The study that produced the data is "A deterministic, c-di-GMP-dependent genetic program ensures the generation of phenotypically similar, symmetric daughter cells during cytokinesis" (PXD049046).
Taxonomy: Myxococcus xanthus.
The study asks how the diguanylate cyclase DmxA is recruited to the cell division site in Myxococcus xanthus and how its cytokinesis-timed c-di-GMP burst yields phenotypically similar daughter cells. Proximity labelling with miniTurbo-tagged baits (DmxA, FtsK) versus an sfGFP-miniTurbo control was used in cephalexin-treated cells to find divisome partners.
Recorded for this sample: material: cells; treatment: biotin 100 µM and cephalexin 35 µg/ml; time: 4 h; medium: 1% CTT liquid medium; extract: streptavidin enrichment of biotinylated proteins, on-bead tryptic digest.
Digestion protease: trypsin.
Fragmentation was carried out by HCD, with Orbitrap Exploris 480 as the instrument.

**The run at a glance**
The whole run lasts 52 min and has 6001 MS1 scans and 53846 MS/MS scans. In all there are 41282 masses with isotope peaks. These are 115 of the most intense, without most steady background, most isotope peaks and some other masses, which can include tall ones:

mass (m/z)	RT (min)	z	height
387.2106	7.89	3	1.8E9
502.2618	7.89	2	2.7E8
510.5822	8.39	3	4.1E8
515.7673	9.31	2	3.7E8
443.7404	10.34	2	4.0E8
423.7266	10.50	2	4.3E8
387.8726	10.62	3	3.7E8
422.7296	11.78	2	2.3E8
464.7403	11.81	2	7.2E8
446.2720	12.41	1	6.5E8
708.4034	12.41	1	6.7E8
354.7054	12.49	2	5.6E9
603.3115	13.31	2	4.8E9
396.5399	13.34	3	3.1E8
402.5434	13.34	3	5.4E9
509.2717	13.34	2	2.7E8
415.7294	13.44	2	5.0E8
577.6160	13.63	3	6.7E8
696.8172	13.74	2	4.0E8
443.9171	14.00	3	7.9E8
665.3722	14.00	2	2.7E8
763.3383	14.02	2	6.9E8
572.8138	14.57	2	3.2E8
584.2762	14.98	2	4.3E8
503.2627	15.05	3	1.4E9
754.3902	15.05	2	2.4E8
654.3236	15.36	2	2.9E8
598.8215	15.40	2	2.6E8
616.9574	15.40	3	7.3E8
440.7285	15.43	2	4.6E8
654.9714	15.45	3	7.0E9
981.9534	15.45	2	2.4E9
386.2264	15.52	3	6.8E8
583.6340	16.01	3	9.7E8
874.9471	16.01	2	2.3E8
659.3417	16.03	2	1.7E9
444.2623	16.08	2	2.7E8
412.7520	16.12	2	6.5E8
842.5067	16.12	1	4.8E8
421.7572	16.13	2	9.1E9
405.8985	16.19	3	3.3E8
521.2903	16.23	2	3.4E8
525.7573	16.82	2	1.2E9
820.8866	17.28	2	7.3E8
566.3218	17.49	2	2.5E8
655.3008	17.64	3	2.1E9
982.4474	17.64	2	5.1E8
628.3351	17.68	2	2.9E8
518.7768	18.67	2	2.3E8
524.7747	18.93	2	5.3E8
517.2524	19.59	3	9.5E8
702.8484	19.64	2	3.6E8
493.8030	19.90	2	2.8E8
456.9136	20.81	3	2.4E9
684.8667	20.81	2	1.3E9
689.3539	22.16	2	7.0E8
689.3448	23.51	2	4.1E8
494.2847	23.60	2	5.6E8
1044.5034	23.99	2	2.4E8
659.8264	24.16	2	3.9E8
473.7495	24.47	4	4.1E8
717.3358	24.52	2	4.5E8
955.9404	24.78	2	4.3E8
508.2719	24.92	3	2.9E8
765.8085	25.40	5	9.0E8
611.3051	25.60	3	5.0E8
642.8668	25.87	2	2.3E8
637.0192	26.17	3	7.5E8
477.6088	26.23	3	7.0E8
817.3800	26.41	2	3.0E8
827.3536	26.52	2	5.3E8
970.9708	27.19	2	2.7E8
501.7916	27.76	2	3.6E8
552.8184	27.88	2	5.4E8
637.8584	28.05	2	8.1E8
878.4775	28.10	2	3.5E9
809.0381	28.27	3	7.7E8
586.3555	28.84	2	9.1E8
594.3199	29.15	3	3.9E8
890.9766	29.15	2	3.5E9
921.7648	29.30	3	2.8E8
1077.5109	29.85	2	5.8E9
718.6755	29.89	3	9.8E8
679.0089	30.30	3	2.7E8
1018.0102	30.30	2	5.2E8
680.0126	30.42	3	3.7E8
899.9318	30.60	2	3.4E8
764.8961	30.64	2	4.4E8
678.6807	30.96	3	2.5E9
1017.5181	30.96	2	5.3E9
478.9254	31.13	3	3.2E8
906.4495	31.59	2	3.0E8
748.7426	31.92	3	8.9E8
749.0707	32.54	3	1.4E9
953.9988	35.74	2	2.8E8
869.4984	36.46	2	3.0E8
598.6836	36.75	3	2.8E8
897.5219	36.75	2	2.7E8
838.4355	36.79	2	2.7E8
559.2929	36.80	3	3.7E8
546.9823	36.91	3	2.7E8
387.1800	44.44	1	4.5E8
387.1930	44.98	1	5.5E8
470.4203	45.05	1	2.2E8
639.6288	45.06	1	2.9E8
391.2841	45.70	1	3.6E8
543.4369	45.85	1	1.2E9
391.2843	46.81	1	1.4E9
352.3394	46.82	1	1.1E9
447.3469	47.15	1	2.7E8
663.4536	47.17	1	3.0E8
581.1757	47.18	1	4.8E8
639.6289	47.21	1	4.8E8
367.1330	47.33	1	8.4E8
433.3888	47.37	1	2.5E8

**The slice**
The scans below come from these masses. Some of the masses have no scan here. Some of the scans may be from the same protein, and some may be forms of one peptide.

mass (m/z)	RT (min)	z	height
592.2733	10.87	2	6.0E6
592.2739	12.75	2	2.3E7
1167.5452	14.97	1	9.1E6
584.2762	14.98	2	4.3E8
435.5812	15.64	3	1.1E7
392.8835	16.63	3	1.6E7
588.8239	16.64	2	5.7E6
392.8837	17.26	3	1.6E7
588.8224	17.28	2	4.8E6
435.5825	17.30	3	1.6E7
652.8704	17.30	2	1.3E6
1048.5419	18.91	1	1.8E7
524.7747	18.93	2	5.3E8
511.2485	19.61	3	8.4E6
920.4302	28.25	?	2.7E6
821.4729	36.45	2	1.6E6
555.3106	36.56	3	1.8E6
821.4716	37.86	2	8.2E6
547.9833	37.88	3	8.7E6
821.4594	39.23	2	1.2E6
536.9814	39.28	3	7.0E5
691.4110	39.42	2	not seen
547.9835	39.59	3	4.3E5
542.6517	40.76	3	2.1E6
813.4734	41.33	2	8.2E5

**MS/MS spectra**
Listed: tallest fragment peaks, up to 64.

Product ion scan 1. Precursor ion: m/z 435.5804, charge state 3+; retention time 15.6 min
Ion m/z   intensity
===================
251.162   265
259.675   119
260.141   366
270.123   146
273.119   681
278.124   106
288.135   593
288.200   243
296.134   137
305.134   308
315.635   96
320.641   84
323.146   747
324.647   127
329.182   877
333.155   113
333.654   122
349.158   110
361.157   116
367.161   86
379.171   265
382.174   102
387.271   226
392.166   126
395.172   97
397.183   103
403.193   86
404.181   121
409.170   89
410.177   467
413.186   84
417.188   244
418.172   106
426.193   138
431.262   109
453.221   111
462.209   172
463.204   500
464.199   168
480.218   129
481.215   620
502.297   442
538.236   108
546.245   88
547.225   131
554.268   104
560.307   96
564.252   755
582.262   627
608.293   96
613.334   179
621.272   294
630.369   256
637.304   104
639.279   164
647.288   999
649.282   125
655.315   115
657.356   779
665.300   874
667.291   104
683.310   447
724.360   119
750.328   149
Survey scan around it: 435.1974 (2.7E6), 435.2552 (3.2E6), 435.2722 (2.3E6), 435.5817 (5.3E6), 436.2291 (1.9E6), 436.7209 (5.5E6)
Interpreted peaks: 288.20 y2 | 387.27 y3 | 502.30 y4 | 630.37 y5 | 613.33 y5-NH3
Sequence: KKAAFEQDVLR
Confidence: 90%

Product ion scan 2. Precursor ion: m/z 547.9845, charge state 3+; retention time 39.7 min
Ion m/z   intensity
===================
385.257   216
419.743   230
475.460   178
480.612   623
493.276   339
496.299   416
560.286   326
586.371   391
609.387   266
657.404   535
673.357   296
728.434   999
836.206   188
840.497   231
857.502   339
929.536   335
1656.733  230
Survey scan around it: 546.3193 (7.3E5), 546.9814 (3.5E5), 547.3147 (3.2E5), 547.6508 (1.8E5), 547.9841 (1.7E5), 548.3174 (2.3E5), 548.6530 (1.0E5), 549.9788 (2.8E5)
Interpreted peaks: 586.37 y5 | 657.40 y6 | 728.43 y7 | 673.36 b6
Sequence: M(ox)IEVIAIQAAQAVLR
Confidence: 90%

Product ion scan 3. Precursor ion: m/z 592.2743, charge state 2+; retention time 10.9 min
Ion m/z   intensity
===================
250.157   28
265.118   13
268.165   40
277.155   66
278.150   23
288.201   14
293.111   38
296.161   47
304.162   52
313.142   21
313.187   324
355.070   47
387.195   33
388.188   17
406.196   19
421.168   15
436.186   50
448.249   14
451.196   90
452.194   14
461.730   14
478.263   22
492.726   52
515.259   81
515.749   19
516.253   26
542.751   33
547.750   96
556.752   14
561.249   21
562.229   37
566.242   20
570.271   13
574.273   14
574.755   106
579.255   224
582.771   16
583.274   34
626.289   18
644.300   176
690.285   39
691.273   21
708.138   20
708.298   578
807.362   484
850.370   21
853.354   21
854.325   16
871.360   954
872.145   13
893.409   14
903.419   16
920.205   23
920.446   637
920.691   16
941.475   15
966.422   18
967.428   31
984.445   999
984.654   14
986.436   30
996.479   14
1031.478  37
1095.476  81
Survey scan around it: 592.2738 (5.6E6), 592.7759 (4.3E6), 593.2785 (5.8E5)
Interpreted peaks: 304.16 y2 | 451.20 y3 | 579.26 y4 | 708.30 y5 | 871.36 y6 | 436.19 y6^2 | 984.45 y7 | 492.73 y7^2 | 556.75 y8^2 | 313.19 b3 | 387.20 y3-CH4SO | 515.26 y4-CH4SO | 561.25 y4-H2O | 562.23 y4-NH3 | 644.30 y5-CH4SO | 690.29 y5-H2O | 691.27 y5-NH3 | 807.36 y6-CH4SO | 853.35 y6-H2O | 920.45 y7-CH4SO | 1095.48 y8-NH3 | 547.75 y8-H2O^2 | 296.16 b3-NH3 | 583.27 parent-H2O^2 | 265.12 internal YE-CO | 277.16 internal LY | 293.11 internal YE | 388.19 internal LYE-H2O | 406.20 internal LYE | 421.17 internal YEQ
Sequence: AQLYEQM(ox)ER
Confidence: 99%

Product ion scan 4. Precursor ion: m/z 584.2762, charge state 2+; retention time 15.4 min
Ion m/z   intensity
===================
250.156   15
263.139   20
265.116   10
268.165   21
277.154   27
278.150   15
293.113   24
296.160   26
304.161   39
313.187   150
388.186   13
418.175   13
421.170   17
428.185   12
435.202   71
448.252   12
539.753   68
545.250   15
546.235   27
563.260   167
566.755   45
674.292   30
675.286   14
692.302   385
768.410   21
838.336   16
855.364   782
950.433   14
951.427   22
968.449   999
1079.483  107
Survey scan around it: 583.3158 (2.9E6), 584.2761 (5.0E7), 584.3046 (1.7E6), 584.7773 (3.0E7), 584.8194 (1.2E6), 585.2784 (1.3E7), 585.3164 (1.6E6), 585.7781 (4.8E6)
Relative to scan 3, the neutral mass is about 16.00 Da lighter. Recurring here: that scan's b3 and y2. Shifted by that mass, divided by the ion's charge: scan 3's y3 to 435.20, y4 to 563.26, y5 to 692.30, y6 to 855.36, y6^2 to 428.19.
Interpreted peaks: 304.16 y2 | 435.20 y3 | 563.26 y4 | 692.30 y5 | 855.36 y6 | 428.19 y6^2 | 968.45 y7 | 313.19 b3 | 418.18 y3-NH3 | 545.25 y4-H2O | 546.24 y4-NH3 | 674.29 y5-H2O | 838.34 y6-NH3 | 950.43 y7-H2O | 951.43 y7-NH3 | 1079.48 y8-NH3 | 539.75 y8-H2O^2 | 296.16 b3-NH3 | 265.12 internal YE-CO | 277.15 internal LY | 293.11 internal YE | 421.17 internal YEQ
Sequence: AQLYEQMER
Confidence: 99%

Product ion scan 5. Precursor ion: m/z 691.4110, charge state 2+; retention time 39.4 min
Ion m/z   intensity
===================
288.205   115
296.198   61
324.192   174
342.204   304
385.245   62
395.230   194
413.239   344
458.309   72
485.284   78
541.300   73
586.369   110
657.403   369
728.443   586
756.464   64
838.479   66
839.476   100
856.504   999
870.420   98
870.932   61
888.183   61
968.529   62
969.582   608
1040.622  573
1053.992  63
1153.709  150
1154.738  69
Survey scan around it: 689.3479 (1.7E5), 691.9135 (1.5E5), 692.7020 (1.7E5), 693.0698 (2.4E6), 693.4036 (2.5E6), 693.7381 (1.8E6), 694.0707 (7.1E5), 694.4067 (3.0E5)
Relative to scan 2, this peptide measures about 260.12 Da lighter. Shared peaks include that scan's y5, y6 and y7. Moved by the same mass: scan 2's b6 to 413.24 (b4 here).
Interpreted peaks: 288.21 y2 | 458.31 y4 | 586.37 y5 | 657.40 y6 | 728.44 y7 | 856.50 y8 | 969.58 y9 | 1040.62 y10 | 1153.71 y11 | 342.20 b3 | 413.24 b4 | 839.48 y8-NH3 | 324.19 b3-H2O | 395.23 b4-H2O | 385.25 a4
Sequence: EVIAIQAAQAVLR
Confidence: 99%

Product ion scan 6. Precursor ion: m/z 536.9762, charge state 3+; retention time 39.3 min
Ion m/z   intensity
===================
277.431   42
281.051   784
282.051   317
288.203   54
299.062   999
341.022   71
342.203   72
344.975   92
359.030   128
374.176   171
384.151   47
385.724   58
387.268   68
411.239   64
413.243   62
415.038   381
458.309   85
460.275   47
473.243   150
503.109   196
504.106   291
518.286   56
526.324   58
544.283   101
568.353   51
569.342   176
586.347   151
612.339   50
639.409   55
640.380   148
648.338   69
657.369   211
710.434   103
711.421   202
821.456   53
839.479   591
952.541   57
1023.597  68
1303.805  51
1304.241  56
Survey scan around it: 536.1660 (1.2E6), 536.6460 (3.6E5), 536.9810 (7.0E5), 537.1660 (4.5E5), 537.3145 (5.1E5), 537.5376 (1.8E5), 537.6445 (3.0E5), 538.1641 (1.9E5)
Interpreted peaks: 288.20 y2 | 387.27 y3 | 458.31 y4 | 569.34 y5 | 640.38 y6 | 711.42 y7 | 839.48 y8 | 1023.60 y10 | 374.18 b3 | 473.24 b4 | 657.37 b6 | 342.20 internal IEV | 413.24 internal EVIA
Sequence: MIEVIAIQAAQ(-nh3)AVLR
Confidence: 75%
Alternative assignments: another sequence or form (25%)

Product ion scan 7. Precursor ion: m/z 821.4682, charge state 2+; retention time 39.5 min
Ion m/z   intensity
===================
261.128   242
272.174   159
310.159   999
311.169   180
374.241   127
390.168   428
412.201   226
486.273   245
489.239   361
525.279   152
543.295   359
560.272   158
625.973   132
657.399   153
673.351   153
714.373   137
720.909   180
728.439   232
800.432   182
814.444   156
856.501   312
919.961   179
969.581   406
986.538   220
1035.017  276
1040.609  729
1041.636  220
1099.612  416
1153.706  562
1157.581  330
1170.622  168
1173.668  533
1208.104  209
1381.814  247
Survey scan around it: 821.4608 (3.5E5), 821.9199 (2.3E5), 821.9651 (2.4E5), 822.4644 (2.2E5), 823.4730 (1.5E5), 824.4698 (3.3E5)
The same neutral mass as scan 2, in a different charge state and at about the same time. Shared peaks include scan 2's b6, y6 and y7.
Interpreted peaks: 657.40 y6 | 728.44 y7 | 856.50 y8 | 969.58 y9 | 1040.61 y10 | 1153.71 y11 | 1381.81 y13 | 261.13 b2 | 390.17 b3 | 489.24 b4 | 673.35 b6
Sequence: M(ox)IEVIAIQAAQAVLR
Confidence: 99%

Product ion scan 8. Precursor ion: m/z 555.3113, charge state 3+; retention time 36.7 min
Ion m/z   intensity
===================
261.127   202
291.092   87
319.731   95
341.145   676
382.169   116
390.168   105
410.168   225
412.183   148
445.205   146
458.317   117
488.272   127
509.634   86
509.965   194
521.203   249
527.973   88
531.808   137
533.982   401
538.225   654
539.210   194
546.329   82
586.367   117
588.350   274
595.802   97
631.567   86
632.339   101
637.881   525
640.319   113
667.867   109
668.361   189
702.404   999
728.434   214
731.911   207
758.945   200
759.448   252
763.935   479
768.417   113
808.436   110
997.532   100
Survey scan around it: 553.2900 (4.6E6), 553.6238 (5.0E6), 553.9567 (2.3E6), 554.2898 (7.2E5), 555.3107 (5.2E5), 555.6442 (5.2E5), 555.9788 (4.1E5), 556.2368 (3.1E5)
Interpreted peaks: none made
Sequence: unassigned

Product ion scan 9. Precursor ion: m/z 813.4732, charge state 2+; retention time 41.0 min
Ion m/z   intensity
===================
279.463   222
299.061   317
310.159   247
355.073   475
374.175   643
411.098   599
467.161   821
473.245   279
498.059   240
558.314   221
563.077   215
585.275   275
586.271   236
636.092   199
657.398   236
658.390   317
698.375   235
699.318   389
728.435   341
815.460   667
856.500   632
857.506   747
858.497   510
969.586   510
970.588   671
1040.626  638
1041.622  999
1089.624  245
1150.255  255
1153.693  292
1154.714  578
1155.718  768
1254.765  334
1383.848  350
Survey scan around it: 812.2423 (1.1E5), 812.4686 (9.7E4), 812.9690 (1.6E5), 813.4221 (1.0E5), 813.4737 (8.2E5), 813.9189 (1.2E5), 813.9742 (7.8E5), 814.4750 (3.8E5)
Against scan 7, the neutral mass is about 15.99 Da lighter. The peaks in common include scan 7's y6, y7, y8, y9, y10 and y11. Moved by the same mass: that scan's b3 to 374.18, b4 to 473.25.
Interpreted peaks: 657.40 y6 | 728.44 y7 | 856.50 y8 | 969.59 y9 | 1040.63 y10 | 1153.69 y11 | 374.18 b3 | 473.25 b4
Sequence: MIEVIAIQAAQAVLR
Confidence: 99%

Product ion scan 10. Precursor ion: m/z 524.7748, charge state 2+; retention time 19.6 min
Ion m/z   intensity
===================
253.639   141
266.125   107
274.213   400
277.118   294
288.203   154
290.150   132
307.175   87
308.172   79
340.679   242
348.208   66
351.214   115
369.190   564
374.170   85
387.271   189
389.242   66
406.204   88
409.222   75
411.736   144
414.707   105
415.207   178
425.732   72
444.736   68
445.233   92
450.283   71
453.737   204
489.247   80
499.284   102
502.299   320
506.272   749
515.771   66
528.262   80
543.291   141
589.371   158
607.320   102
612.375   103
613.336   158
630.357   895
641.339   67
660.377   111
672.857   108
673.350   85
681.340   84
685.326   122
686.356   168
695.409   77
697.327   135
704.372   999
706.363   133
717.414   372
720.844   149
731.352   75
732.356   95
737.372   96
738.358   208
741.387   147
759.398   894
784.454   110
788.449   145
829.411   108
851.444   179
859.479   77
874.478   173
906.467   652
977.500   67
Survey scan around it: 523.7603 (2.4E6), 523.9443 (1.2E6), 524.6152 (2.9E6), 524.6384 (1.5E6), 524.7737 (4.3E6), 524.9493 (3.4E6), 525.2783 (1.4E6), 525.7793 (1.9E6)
Against scan 1, the neutral mass is about 256.18 Da lighter. The peaks in common include scan 1's y2, y3, y4 and y5.
Interpreted peaks: 288.20 y2 | 387.27 y3 | 502.30 y4 | 630.36 y5 | 759.40 y6 | 906.47 y7 | 453.74 y7^2 | 977.50 y8 | 290.15 b3 | 741.39 y6-H2O | 444.74 y7-H2O^2 | 515.77 parent-H2O^2
Sequence: AAFEQDVLR
Confidence: 99%
Another precursor seems to contribute: QVYVAHGIPTPAYR, charge 3, m/z 524.62; its peaks: 409.22 y3 | 506.27 y4 | 607.32 y5 | 704.37 y6 | 874.48 y8

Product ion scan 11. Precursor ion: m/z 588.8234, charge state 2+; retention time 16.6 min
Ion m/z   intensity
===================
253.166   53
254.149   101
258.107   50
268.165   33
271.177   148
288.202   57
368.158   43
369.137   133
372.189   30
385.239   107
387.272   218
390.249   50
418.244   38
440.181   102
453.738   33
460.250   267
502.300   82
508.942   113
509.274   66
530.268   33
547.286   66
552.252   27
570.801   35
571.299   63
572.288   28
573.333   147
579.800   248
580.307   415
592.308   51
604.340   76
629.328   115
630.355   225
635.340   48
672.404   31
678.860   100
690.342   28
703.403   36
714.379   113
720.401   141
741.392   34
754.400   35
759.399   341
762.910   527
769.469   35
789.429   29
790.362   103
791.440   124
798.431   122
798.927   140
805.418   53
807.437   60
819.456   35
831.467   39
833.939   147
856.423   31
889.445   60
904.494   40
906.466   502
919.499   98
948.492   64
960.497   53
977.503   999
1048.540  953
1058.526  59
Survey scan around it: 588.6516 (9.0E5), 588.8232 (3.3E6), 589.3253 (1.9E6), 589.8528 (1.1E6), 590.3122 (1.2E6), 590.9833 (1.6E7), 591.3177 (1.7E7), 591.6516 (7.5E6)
Relative to scan 1, the neutral mass is about 128.09 Da lighter. Shared peaks include scan 1's y2, y3, y4 and y5.
Interpreted peaks: 288.20 y2 | 387.27 y3 | 502.30 y4 | 630.36 y5 | 759.40 y6 | 906.47 y7 | 453.74 y7^2 | 977.50 y8 | 1048.54 y9 | 271.18 b3 | 418.24 b4 | 547.29 b5 | 889.45 b8 | 741.39 y6-H2O | 253.17 b3-H2O | 254.15 b3-NH3 | 390.25 a4 | 580.31 parent-NH3^2 | 258.11 internal EQ
Sequence: KAAFEQDVLR
Confidence: 99%

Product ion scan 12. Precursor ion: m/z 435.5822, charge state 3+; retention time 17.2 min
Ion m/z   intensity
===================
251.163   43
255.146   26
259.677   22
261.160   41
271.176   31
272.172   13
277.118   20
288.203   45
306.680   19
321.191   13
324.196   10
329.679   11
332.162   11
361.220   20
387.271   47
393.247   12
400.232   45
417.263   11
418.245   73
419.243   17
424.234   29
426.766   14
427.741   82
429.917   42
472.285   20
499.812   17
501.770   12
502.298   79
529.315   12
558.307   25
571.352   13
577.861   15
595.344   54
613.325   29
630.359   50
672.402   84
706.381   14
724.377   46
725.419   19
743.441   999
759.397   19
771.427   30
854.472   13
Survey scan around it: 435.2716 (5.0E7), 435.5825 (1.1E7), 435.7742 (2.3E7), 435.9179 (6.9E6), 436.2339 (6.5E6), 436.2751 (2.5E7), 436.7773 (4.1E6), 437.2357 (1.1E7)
Same precursor as scan 1, but 2 min later. Recurring here: scan 1's y2, y3, y4 and y5.
Interpreted peaks: 288.20 y2 | 387.27 y3 | 502.30 y4 | 630.36 y5 | 759.40 y6 | 271.18 y2-NH3 | 613.33 y5-NH3 | 529.32 b5-NH3 | 329.68 b6-NH3^2
Sequence: KKAAFEQDVLR
Confidence: 99%

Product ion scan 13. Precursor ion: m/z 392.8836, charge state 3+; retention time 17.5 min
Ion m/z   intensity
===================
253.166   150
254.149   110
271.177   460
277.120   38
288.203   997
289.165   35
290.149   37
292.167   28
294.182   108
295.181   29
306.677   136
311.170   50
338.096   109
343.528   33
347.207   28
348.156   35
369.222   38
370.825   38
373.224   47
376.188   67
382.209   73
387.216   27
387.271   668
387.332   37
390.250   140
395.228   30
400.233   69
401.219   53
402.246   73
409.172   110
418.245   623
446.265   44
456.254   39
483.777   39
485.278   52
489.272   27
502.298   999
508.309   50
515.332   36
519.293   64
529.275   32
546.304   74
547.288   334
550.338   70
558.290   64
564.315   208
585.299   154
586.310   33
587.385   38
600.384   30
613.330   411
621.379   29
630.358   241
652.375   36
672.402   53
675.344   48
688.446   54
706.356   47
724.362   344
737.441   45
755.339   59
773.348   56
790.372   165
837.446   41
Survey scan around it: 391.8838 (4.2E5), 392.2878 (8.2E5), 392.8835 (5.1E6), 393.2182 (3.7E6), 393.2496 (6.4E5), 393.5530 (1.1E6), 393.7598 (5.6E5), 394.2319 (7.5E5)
Same neutral mass as scan 11, in a different charge state. The peaks in common include scan 11's b3, b4, b5, y2, y3, y4 and y5.
Interpreted peaks: 288.20 y2 | 387.27 y3 | 502.30 y4 | 630.36 y5 | 271.18 b3 | 418.25 b4 | 547.29 b5 | 675.34 b6 | 790.37 b7 | 613.33 y5-NH3 | 306.68 y5-H2O^2 | 253.17 b3-H2O | 254.15 b3-NH3 | 400.23 b4-H2O | 401.22 b4-NH3 | 529.28 b5-H2O | 773.35 b7-NH3 | 390.25 a4 | 519.29 a5 | 277.12 internal FE | 290.15 internal AAF | 348.16 internal AFE
Sequence: KAAFEQDVLR
Confidence: 99%

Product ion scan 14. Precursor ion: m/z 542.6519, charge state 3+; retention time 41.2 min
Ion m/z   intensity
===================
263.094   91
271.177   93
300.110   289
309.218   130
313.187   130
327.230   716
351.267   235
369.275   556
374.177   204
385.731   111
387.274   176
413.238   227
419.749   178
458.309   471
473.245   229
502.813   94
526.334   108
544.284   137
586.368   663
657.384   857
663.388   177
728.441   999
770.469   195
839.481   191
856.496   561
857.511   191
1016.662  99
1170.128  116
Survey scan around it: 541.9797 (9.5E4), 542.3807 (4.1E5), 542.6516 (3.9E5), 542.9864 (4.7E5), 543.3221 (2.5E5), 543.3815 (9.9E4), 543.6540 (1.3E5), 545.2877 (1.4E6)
The same neutral mass as scan 9, in a different charge state and at about the same time. The peaks in common include scan 9's b3, b4, y7 and y8.
Interpreted peaks: 387.27 y3 | 458.31 y4 | 586.37 y5 | 728.44 y7 | 856.50 y8 | 374.18 b3 | 473.25 b4 | 271.18 y2-NH3 | 839.48 y8-NH3 | 313.19 internal AIQ | 413.24 internal EVIA
Sequence: MIEVIAIQAAQAVLR
Confidence: 99%

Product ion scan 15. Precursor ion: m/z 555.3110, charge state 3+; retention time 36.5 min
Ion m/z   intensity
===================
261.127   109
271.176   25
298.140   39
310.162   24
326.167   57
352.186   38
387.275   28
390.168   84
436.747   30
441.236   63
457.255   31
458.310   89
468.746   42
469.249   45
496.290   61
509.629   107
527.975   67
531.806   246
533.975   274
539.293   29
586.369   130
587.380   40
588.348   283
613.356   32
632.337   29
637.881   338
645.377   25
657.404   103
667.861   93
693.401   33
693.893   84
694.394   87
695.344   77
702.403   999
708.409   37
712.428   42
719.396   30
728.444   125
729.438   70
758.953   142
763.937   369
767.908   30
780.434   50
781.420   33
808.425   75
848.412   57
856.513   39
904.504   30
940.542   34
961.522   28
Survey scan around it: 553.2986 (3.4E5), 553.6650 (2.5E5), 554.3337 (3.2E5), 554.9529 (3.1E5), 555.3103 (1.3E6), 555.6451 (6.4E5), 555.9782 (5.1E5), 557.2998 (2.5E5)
Interpreted peaks: none made
Sequence: unknown

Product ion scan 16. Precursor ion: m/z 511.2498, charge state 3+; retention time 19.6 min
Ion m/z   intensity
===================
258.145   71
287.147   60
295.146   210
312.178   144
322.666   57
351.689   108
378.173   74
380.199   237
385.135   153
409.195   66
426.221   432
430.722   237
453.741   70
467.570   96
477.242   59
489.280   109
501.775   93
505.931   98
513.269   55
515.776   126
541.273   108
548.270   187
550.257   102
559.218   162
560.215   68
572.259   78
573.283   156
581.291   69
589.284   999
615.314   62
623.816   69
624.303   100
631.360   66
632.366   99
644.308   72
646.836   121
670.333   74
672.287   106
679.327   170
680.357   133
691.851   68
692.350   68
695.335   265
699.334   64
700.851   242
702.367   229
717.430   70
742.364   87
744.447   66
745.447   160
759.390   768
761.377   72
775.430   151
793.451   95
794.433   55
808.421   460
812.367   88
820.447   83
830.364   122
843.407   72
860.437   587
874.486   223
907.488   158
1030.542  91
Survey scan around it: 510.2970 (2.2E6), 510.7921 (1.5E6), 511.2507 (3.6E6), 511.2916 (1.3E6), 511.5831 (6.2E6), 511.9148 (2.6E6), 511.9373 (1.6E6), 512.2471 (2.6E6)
Interpreted peaks: 312.18 y2 | 426.22 y3 | 589.28 y4 | 295.15 y4^2 | 702.37 y5 | 351.69 y5^2 | 759.39 y6 | 380.20 y6^2 | 860.44 y7 | 430.72 y7^2 | 1030.54 y9 | 515.78 y9^2 | 573.28 y10^2 | 623.82 y11^2 | 700.85 y13^2 | 467.57 y13^3 | 559.22 b6 | 830.36 b9 | 409.20 y3-NH3 | 572.26 y4-NH3 | 742.36 y6-NH3 | 843.41 y7-NH3 | 691.85 y13-H2O^2 | 812.37 b9-H2O | 692.35 y13-H2O^2 iso1
Sequence: MAT(-h2o)TDGLTGLYNHR
Confidence: 75%
Alternative assignments: MATT(-h2o)DGLTGLYNHR (10%); another sequence or form (15%)
The doubt is over which residue is modified.

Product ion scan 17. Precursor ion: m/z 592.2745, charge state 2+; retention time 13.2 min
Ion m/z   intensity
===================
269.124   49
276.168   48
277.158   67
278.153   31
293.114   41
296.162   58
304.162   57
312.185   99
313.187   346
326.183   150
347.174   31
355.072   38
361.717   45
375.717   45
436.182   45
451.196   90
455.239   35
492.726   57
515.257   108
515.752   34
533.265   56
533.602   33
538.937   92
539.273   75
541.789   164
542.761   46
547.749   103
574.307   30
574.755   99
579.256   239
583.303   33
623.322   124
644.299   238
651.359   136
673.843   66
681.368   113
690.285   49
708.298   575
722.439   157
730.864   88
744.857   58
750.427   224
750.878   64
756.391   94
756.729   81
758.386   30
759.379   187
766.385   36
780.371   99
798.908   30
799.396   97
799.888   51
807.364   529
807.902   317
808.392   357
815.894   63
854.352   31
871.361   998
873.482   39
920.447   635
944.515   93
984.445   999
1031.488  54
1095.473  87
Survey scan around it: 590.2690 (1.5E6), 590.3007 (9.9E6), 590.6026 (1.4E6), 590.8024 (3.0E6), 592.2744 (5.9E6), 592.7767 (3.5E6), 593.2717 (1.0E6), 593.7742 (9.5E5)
The same precursor as scan 3, but 2 min later. Recurring here: that scan's y2, y3, y4, y5, y6, y6^2, y7 and y7^2.
Interpreted peaks: 304.16 y2 | 451.20 y3 | 579.26 y4 | 708.30 y5 | 871.36 y6 | 436.18 y6^2 | 984.45 y7 | 492.73 y7^2 | 313.19 b3 | 515.26 y4-CH4SO | 644.30 y5-CH4SO | 690.29 y5-H2O | 807.36 y6-CH4SO | 920.45 y7-CH4SO | 1095.47 y8-NH3 | 547.75 y8-H2O^2 | 296.16 b3-NH3 | 293.11 internal YE
Sequence: AQLYEQM(ox)ER
Confidence: 99%

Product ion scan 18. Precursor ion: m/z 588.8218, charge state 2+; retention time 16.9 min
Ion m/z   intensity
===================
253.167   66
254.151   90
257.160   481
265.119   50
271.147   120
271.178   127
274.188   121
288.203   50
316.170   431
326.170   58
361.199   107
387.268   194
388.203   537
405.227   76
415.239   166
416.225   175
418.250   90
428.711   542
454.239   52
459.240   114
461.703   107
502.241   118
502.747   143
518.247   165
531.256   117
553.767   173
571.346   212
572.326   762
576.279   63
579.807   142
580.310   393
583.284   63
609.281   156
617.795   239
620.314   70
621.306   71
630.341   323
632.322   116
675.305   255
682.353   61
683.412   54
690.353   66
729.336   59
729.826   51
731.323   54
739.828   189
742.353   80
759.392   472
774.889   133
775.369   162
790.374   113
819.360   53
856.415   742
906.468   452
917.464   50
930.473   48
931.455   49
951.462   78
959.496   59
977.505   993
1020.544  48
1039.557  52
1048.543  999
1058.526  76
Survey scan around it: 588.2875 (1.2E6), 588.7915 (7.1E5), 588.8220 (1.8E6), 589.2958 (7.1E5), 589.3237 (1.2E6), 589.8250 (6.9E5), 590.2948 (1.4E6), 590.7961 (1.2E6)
Same neutral mass as scan 13, at another charge. Recurring here: scan 13's b3, b4, b7, y2 and y3.
Interpreted peaks: 288.20 y2 | 387.27 y3 | 759.39 y6 | 906.47 y7 | 977.51 y8 | 1048.54 y9 | 271.18 b3 | 418.25 b4 | 790.37 b7 | 959.50 y8-H2O | 253.17 b3-H2O | 254.15 b3-NH3 | 580.31 parent-NH3^2
Sequence: KAAFEQDVLR
Confidence: 99%

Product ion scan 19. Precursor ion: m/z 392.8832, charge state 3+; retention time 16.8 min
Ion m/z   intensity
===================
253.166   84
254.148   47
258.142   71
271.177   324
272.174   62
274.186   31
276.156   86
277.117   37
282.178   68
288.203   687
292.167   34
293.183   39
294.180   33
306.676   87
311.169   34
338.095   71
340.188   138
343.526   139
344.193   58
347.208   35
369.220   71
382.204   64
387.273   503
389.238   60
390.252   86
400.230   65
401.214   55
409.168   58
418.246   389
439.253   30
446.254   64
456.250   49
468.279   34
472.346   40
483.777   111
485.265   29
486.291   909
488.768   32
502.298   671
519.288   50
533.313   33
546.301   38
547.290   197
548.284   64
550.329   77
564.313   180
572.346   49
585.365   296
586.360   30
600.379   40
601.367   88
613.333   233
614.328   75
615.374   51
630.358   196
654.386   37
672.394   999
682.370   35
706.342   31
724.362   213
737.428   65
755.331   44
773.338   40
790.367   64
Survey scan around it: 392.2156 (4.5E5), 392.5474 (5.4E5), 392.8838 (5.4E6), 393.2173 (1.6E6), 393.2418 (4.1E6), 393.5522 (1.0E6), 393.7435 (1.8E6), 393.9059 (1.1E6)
The same precursor as scan 13. The peaks in common include scan 13's b3, b4, b5, b7, y2, y3, y4 and y5.
Interpreted peaks: 288.20 y2 | 387.27 y3 | 502.30 y4 | 630.36 y5 | 271.18 b3 | 418.25 b4 | 547.29 b5 | 790.37 b7 | 613.33 y5-NH3 | 306.68 y5-H2O^2 | 253.17 b3-H2O | 254.15 b3-NH3 | 400.23 b4-H2O | 401.21 b4-NH3 | 773.34 b7-NH3 | 390.25 a4 | 277.12 internal FE
Sequence: KAAFEQDVLR
Confidence: 99%

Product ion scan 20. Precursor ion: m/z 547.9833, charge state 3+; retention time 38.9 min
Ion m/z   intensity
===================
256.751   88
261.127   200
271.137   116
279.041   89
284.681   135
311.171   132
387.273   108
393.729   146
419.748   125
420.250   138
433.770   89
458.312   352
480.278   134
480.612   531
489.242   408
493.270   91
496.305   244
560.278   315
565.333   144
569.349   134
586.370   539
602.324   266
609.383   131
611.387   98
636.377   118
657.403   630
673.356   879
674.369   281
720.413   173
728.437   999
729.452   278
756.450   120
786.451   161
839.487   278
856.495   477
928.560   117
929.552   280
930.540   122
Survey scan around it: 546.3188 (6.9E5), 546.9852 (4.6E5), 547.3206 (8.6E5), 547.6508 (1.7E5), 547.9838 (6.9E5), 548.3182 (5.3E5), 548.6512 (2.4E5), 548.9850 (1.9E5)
The same precursor as scan 2. The peaks in common include scan 2's b6, y5, y6 and y7.
Interpreted peaks: 387.27 y3 | 458.31 y4 | 586.37 y5 | 657.40 y6 | 728.44 y7 | 856.50 y8 | 261.13 b2 | 489.24 b4 | 602.32 b5 | 673.36 b6 | 786.45 b7 | 569.35 y5-NH3 | 839.49 y8-NH3
Sequence: M(ox)IEVIAIQAAQAVLR
Confidence: 99%

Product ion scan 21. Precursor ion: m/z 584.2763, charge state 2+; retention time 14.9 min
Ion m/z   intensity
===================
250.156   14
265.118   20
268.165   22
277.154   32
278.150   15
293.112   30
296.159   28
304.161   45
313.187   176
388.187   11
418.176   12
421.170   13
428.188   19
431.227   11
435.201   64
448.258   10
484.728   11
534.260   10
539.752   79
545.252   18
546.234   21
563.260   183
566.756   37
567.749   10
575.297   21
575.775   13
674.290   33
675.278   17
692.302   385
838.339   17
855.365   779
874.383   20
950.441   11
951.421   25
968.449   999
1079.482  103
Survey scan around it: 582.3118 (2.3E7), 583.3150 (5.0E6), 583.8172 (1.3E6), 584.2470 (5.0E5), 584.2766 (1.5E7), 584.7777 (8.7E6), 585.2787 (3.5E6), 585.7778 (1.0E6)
Same precursor as scan 4. The peaks in common include scan 4's b3, y2, y3, y4, y5, y6, y6^2 and y7.
Interpreted peaks: 304.16 y2 | 435.20 y3 | 563.26 y4 | 692.30 y5 | 855.37 y6 | 428.19 y6^2 | 968.45 y7 | 484.73 y7^2 | 313.19 b3 | 418.18 y3-NH3 | 545.25 y4-H2O | 546.23 y4-NH3 | 674.29 y5-H2O | 675.28 y5-NH3 | 838.34 y6-NH3 | 950.44 y7-H2O | 951.42 y7-NH3 | 1079.48 y8-NH3 | 539.75 y8-H2O^2 | 296.16 b3-NH3 | 265.12 internal YE-CO | 277.15 internal LY | 293.11 internal YE | 421.17 internal YEQ
Sequence: AQLYEQMER
Confidence: 99%

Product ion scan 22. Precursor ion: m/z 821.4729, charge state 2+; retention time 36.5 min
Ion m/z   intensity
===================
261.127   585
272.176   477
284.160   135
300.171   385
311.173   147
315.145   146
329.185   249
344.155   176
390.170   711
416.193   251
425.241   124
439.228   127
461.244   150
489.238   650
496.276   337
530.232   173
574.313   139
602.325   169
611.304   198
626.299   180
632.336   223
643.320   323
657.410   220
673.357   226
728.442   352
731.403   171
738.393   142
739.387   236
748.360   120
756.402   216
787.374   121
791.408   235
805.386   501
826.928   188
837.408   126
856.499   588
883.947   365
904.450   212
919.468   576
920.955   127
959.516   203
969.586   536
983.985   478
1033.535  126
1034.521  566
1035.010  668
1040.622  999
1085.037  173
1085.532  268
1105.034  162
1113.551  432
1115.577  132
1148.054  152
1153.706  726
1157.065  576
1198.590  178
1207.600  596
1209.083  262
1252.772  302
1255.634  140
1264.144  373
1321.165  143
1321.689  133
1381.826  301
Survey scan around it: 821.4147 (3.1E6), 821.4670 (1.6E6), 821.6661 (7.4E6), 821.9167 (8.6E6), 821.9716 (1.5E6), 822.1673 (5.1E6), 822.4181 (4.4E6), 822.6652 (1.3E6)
The same neutral mass as scan 2, at another charge, but 3 min earlier. The peaks in common include scan 2's b6, y6 and y7.
Interpreted peaks: 657.41 y6 | 728.44 y7 | 856.50 y8 | 969.59 y9 | 1040.62 y10 | 1153.71 y11 | 1252.77 y12 | 1381.83 y13 | 261.13 b2 | 390.17 b3 | 489.24 b4 | 602.33 b5 | 673.36 b6 | 425.24 b4-CH4SO | 461.24 a4
Sequence: M(ox)IEVIAIQAAQAVLR
Confidence: 99%

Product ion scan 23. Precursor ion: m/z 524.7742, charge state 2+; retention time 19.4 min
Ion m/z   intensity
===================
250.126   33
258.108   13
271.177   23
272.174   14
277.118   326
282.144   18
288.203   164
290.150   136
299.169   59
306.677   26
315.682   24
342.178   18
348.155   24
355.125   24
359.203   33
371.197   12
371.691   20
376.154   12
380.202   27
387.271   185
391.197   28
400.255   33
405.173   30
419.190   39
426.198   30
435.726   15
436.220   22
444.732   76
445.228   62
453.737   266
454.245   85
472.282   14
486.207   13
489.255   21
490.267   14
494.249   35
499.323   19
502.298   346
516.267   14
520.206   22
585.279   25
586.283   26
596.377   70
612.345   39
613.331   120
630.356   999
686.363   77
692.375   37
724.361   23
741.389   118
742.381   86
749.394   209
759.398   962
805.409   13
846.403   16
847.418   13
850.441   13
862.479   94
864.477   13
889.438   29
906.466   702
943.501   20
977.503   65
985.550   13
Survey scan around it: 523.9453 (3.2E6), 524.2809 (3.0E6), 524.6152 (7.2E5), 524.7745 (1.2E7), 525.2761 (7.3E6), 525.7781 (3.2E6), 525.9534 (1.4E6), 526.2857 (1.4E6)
The same precursor as scan 10 and at about the same time. The peaks in common include that scan's y2, y3, y4, y5, y6, y7, y7^2 and y8.
Interpreted peaks: 288.20 y2 | 387.27 y3 | 502.30 y4 | 630.36 y5 | 315.68 y5^2 | 759.40 y6 | 380.20 y6^2 | 906.47 y7 | 453.74 y7^2 | 977.50 y8 | 489.26 y8^2 | 290.15 b3 | 419.19 b4 | 271.18 y2-NH3 | 612.35 y5-H2O | 613.33 y5-NH3 | 306.68 y5-H2O^2 | 741.39 y6-H2O | 371.20 y6-H2O^2 | 371.69 y6-NH3^2 | 889.44 y7-NH3 | 444.73 y7-H2O^2 | 445.23 y7-NH3^2 | 391.20 a4 | 258.11 internal EQ | 277.12 internal FE | 348.16 internal AFE | 405.17 internal FEQ | 520.21 internal FEQD
Sequence: AAFEQDVLR
Confidence: 99%

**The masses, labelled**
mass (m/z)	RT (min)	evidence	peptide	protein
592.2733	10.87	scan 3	AQLYEQM(ox)ER	diguanylate cyclase (Q1D632)
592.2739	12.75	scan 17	AQLYEQM(ox)ER	diguanylate cyclase (Q1D632)
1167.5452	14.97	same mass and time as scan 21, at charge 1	AQLYEQMER	diguanylate cyclase (Q1D632)
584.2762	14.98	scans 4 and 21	AQLYEQMER	diguanylate cyclase (Q1D632)
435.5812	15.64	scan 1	KKAAFEQDVLR	diguanylate cyclase (Q1D632)
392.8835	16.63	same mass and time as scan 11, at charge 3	KAAFEQDVLR	diguanylate cyclase (Q1D632)
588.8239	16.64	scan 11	KAAFEQDVLR	diguanylate cyclase (Q1D632)
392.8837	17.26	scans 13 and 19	KAAFEQDVLR	diguanylate cyclase (Q1D632)
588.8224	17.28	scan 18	KAAFEQDVLR	diguanylate cyclase (Q1D632)
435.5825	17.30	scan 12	KKAAFEQDVLR	diguanylate cyclase (Q1D632)
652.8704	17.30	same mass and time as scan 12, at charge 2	KKAAFEQDVLR	diguanylate cyclase (Q1D632)
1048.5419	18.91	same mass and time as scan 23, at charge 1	AAFEQDVLR	diguanylate cyclase (Q1D632)
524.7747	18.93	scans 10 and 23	AAFEQDVLR	diguanylate cyclase (Q1D632)
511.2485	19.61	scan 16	MAT(-h2o)TDGLTGLYNHR (site uncertain)	diguanylate cyclase (Q1D632)
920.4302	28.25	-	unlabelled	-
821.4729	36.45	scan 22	M(ox)IEVIAIQAAQAVLR	diguanylate cyclase (Q1D632)
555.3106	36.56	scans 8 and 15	unlabelled	-
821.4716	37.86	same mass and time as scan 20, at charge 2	M(ox)IEVIAIQAAQAVLR	diguanylate cyclase (Q1D632)
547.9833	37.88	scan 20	M(ox)IEVIAIQAAQAVLR	diguanylate cyclase (Q1D632)
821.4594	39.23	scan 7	M(ox)IEVIAIQAAQAVLR	diguanylate cyclase (Q1D632)
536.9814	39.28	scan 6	MIEVIAIQAAQ(-nh3)AVLR (uncertain)	diguanylate cyclase (Q1D632), if the peptide is right
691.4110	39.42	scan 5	EVIAIQAAQAVLR	diguanylate cyclase (Q1D632)
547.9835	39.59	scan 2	M(ox)IEVIAIQAAQAVLR	diguanylate cyclase (Q1D632)
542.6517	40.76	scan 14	MIEVIAIQAAQAVLR	diguanylate cyclase (Q1D632)
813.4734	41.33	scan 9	MIEVIAIQAAQAVLR	diguanylate cyclase (Q1D632)

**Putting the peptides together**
- Scans 1, 2, 3, 4, 5, 7, 9, 10, 11, 12, 13, 14, 16, 17, 18, 19, 20, 21, 22 and 23: 7 peptides of diguanylate cyclase (MXAN_3705, Q1D632). These scans cover residues 497-545 of its 710 residues. Scan 6 may belong here too.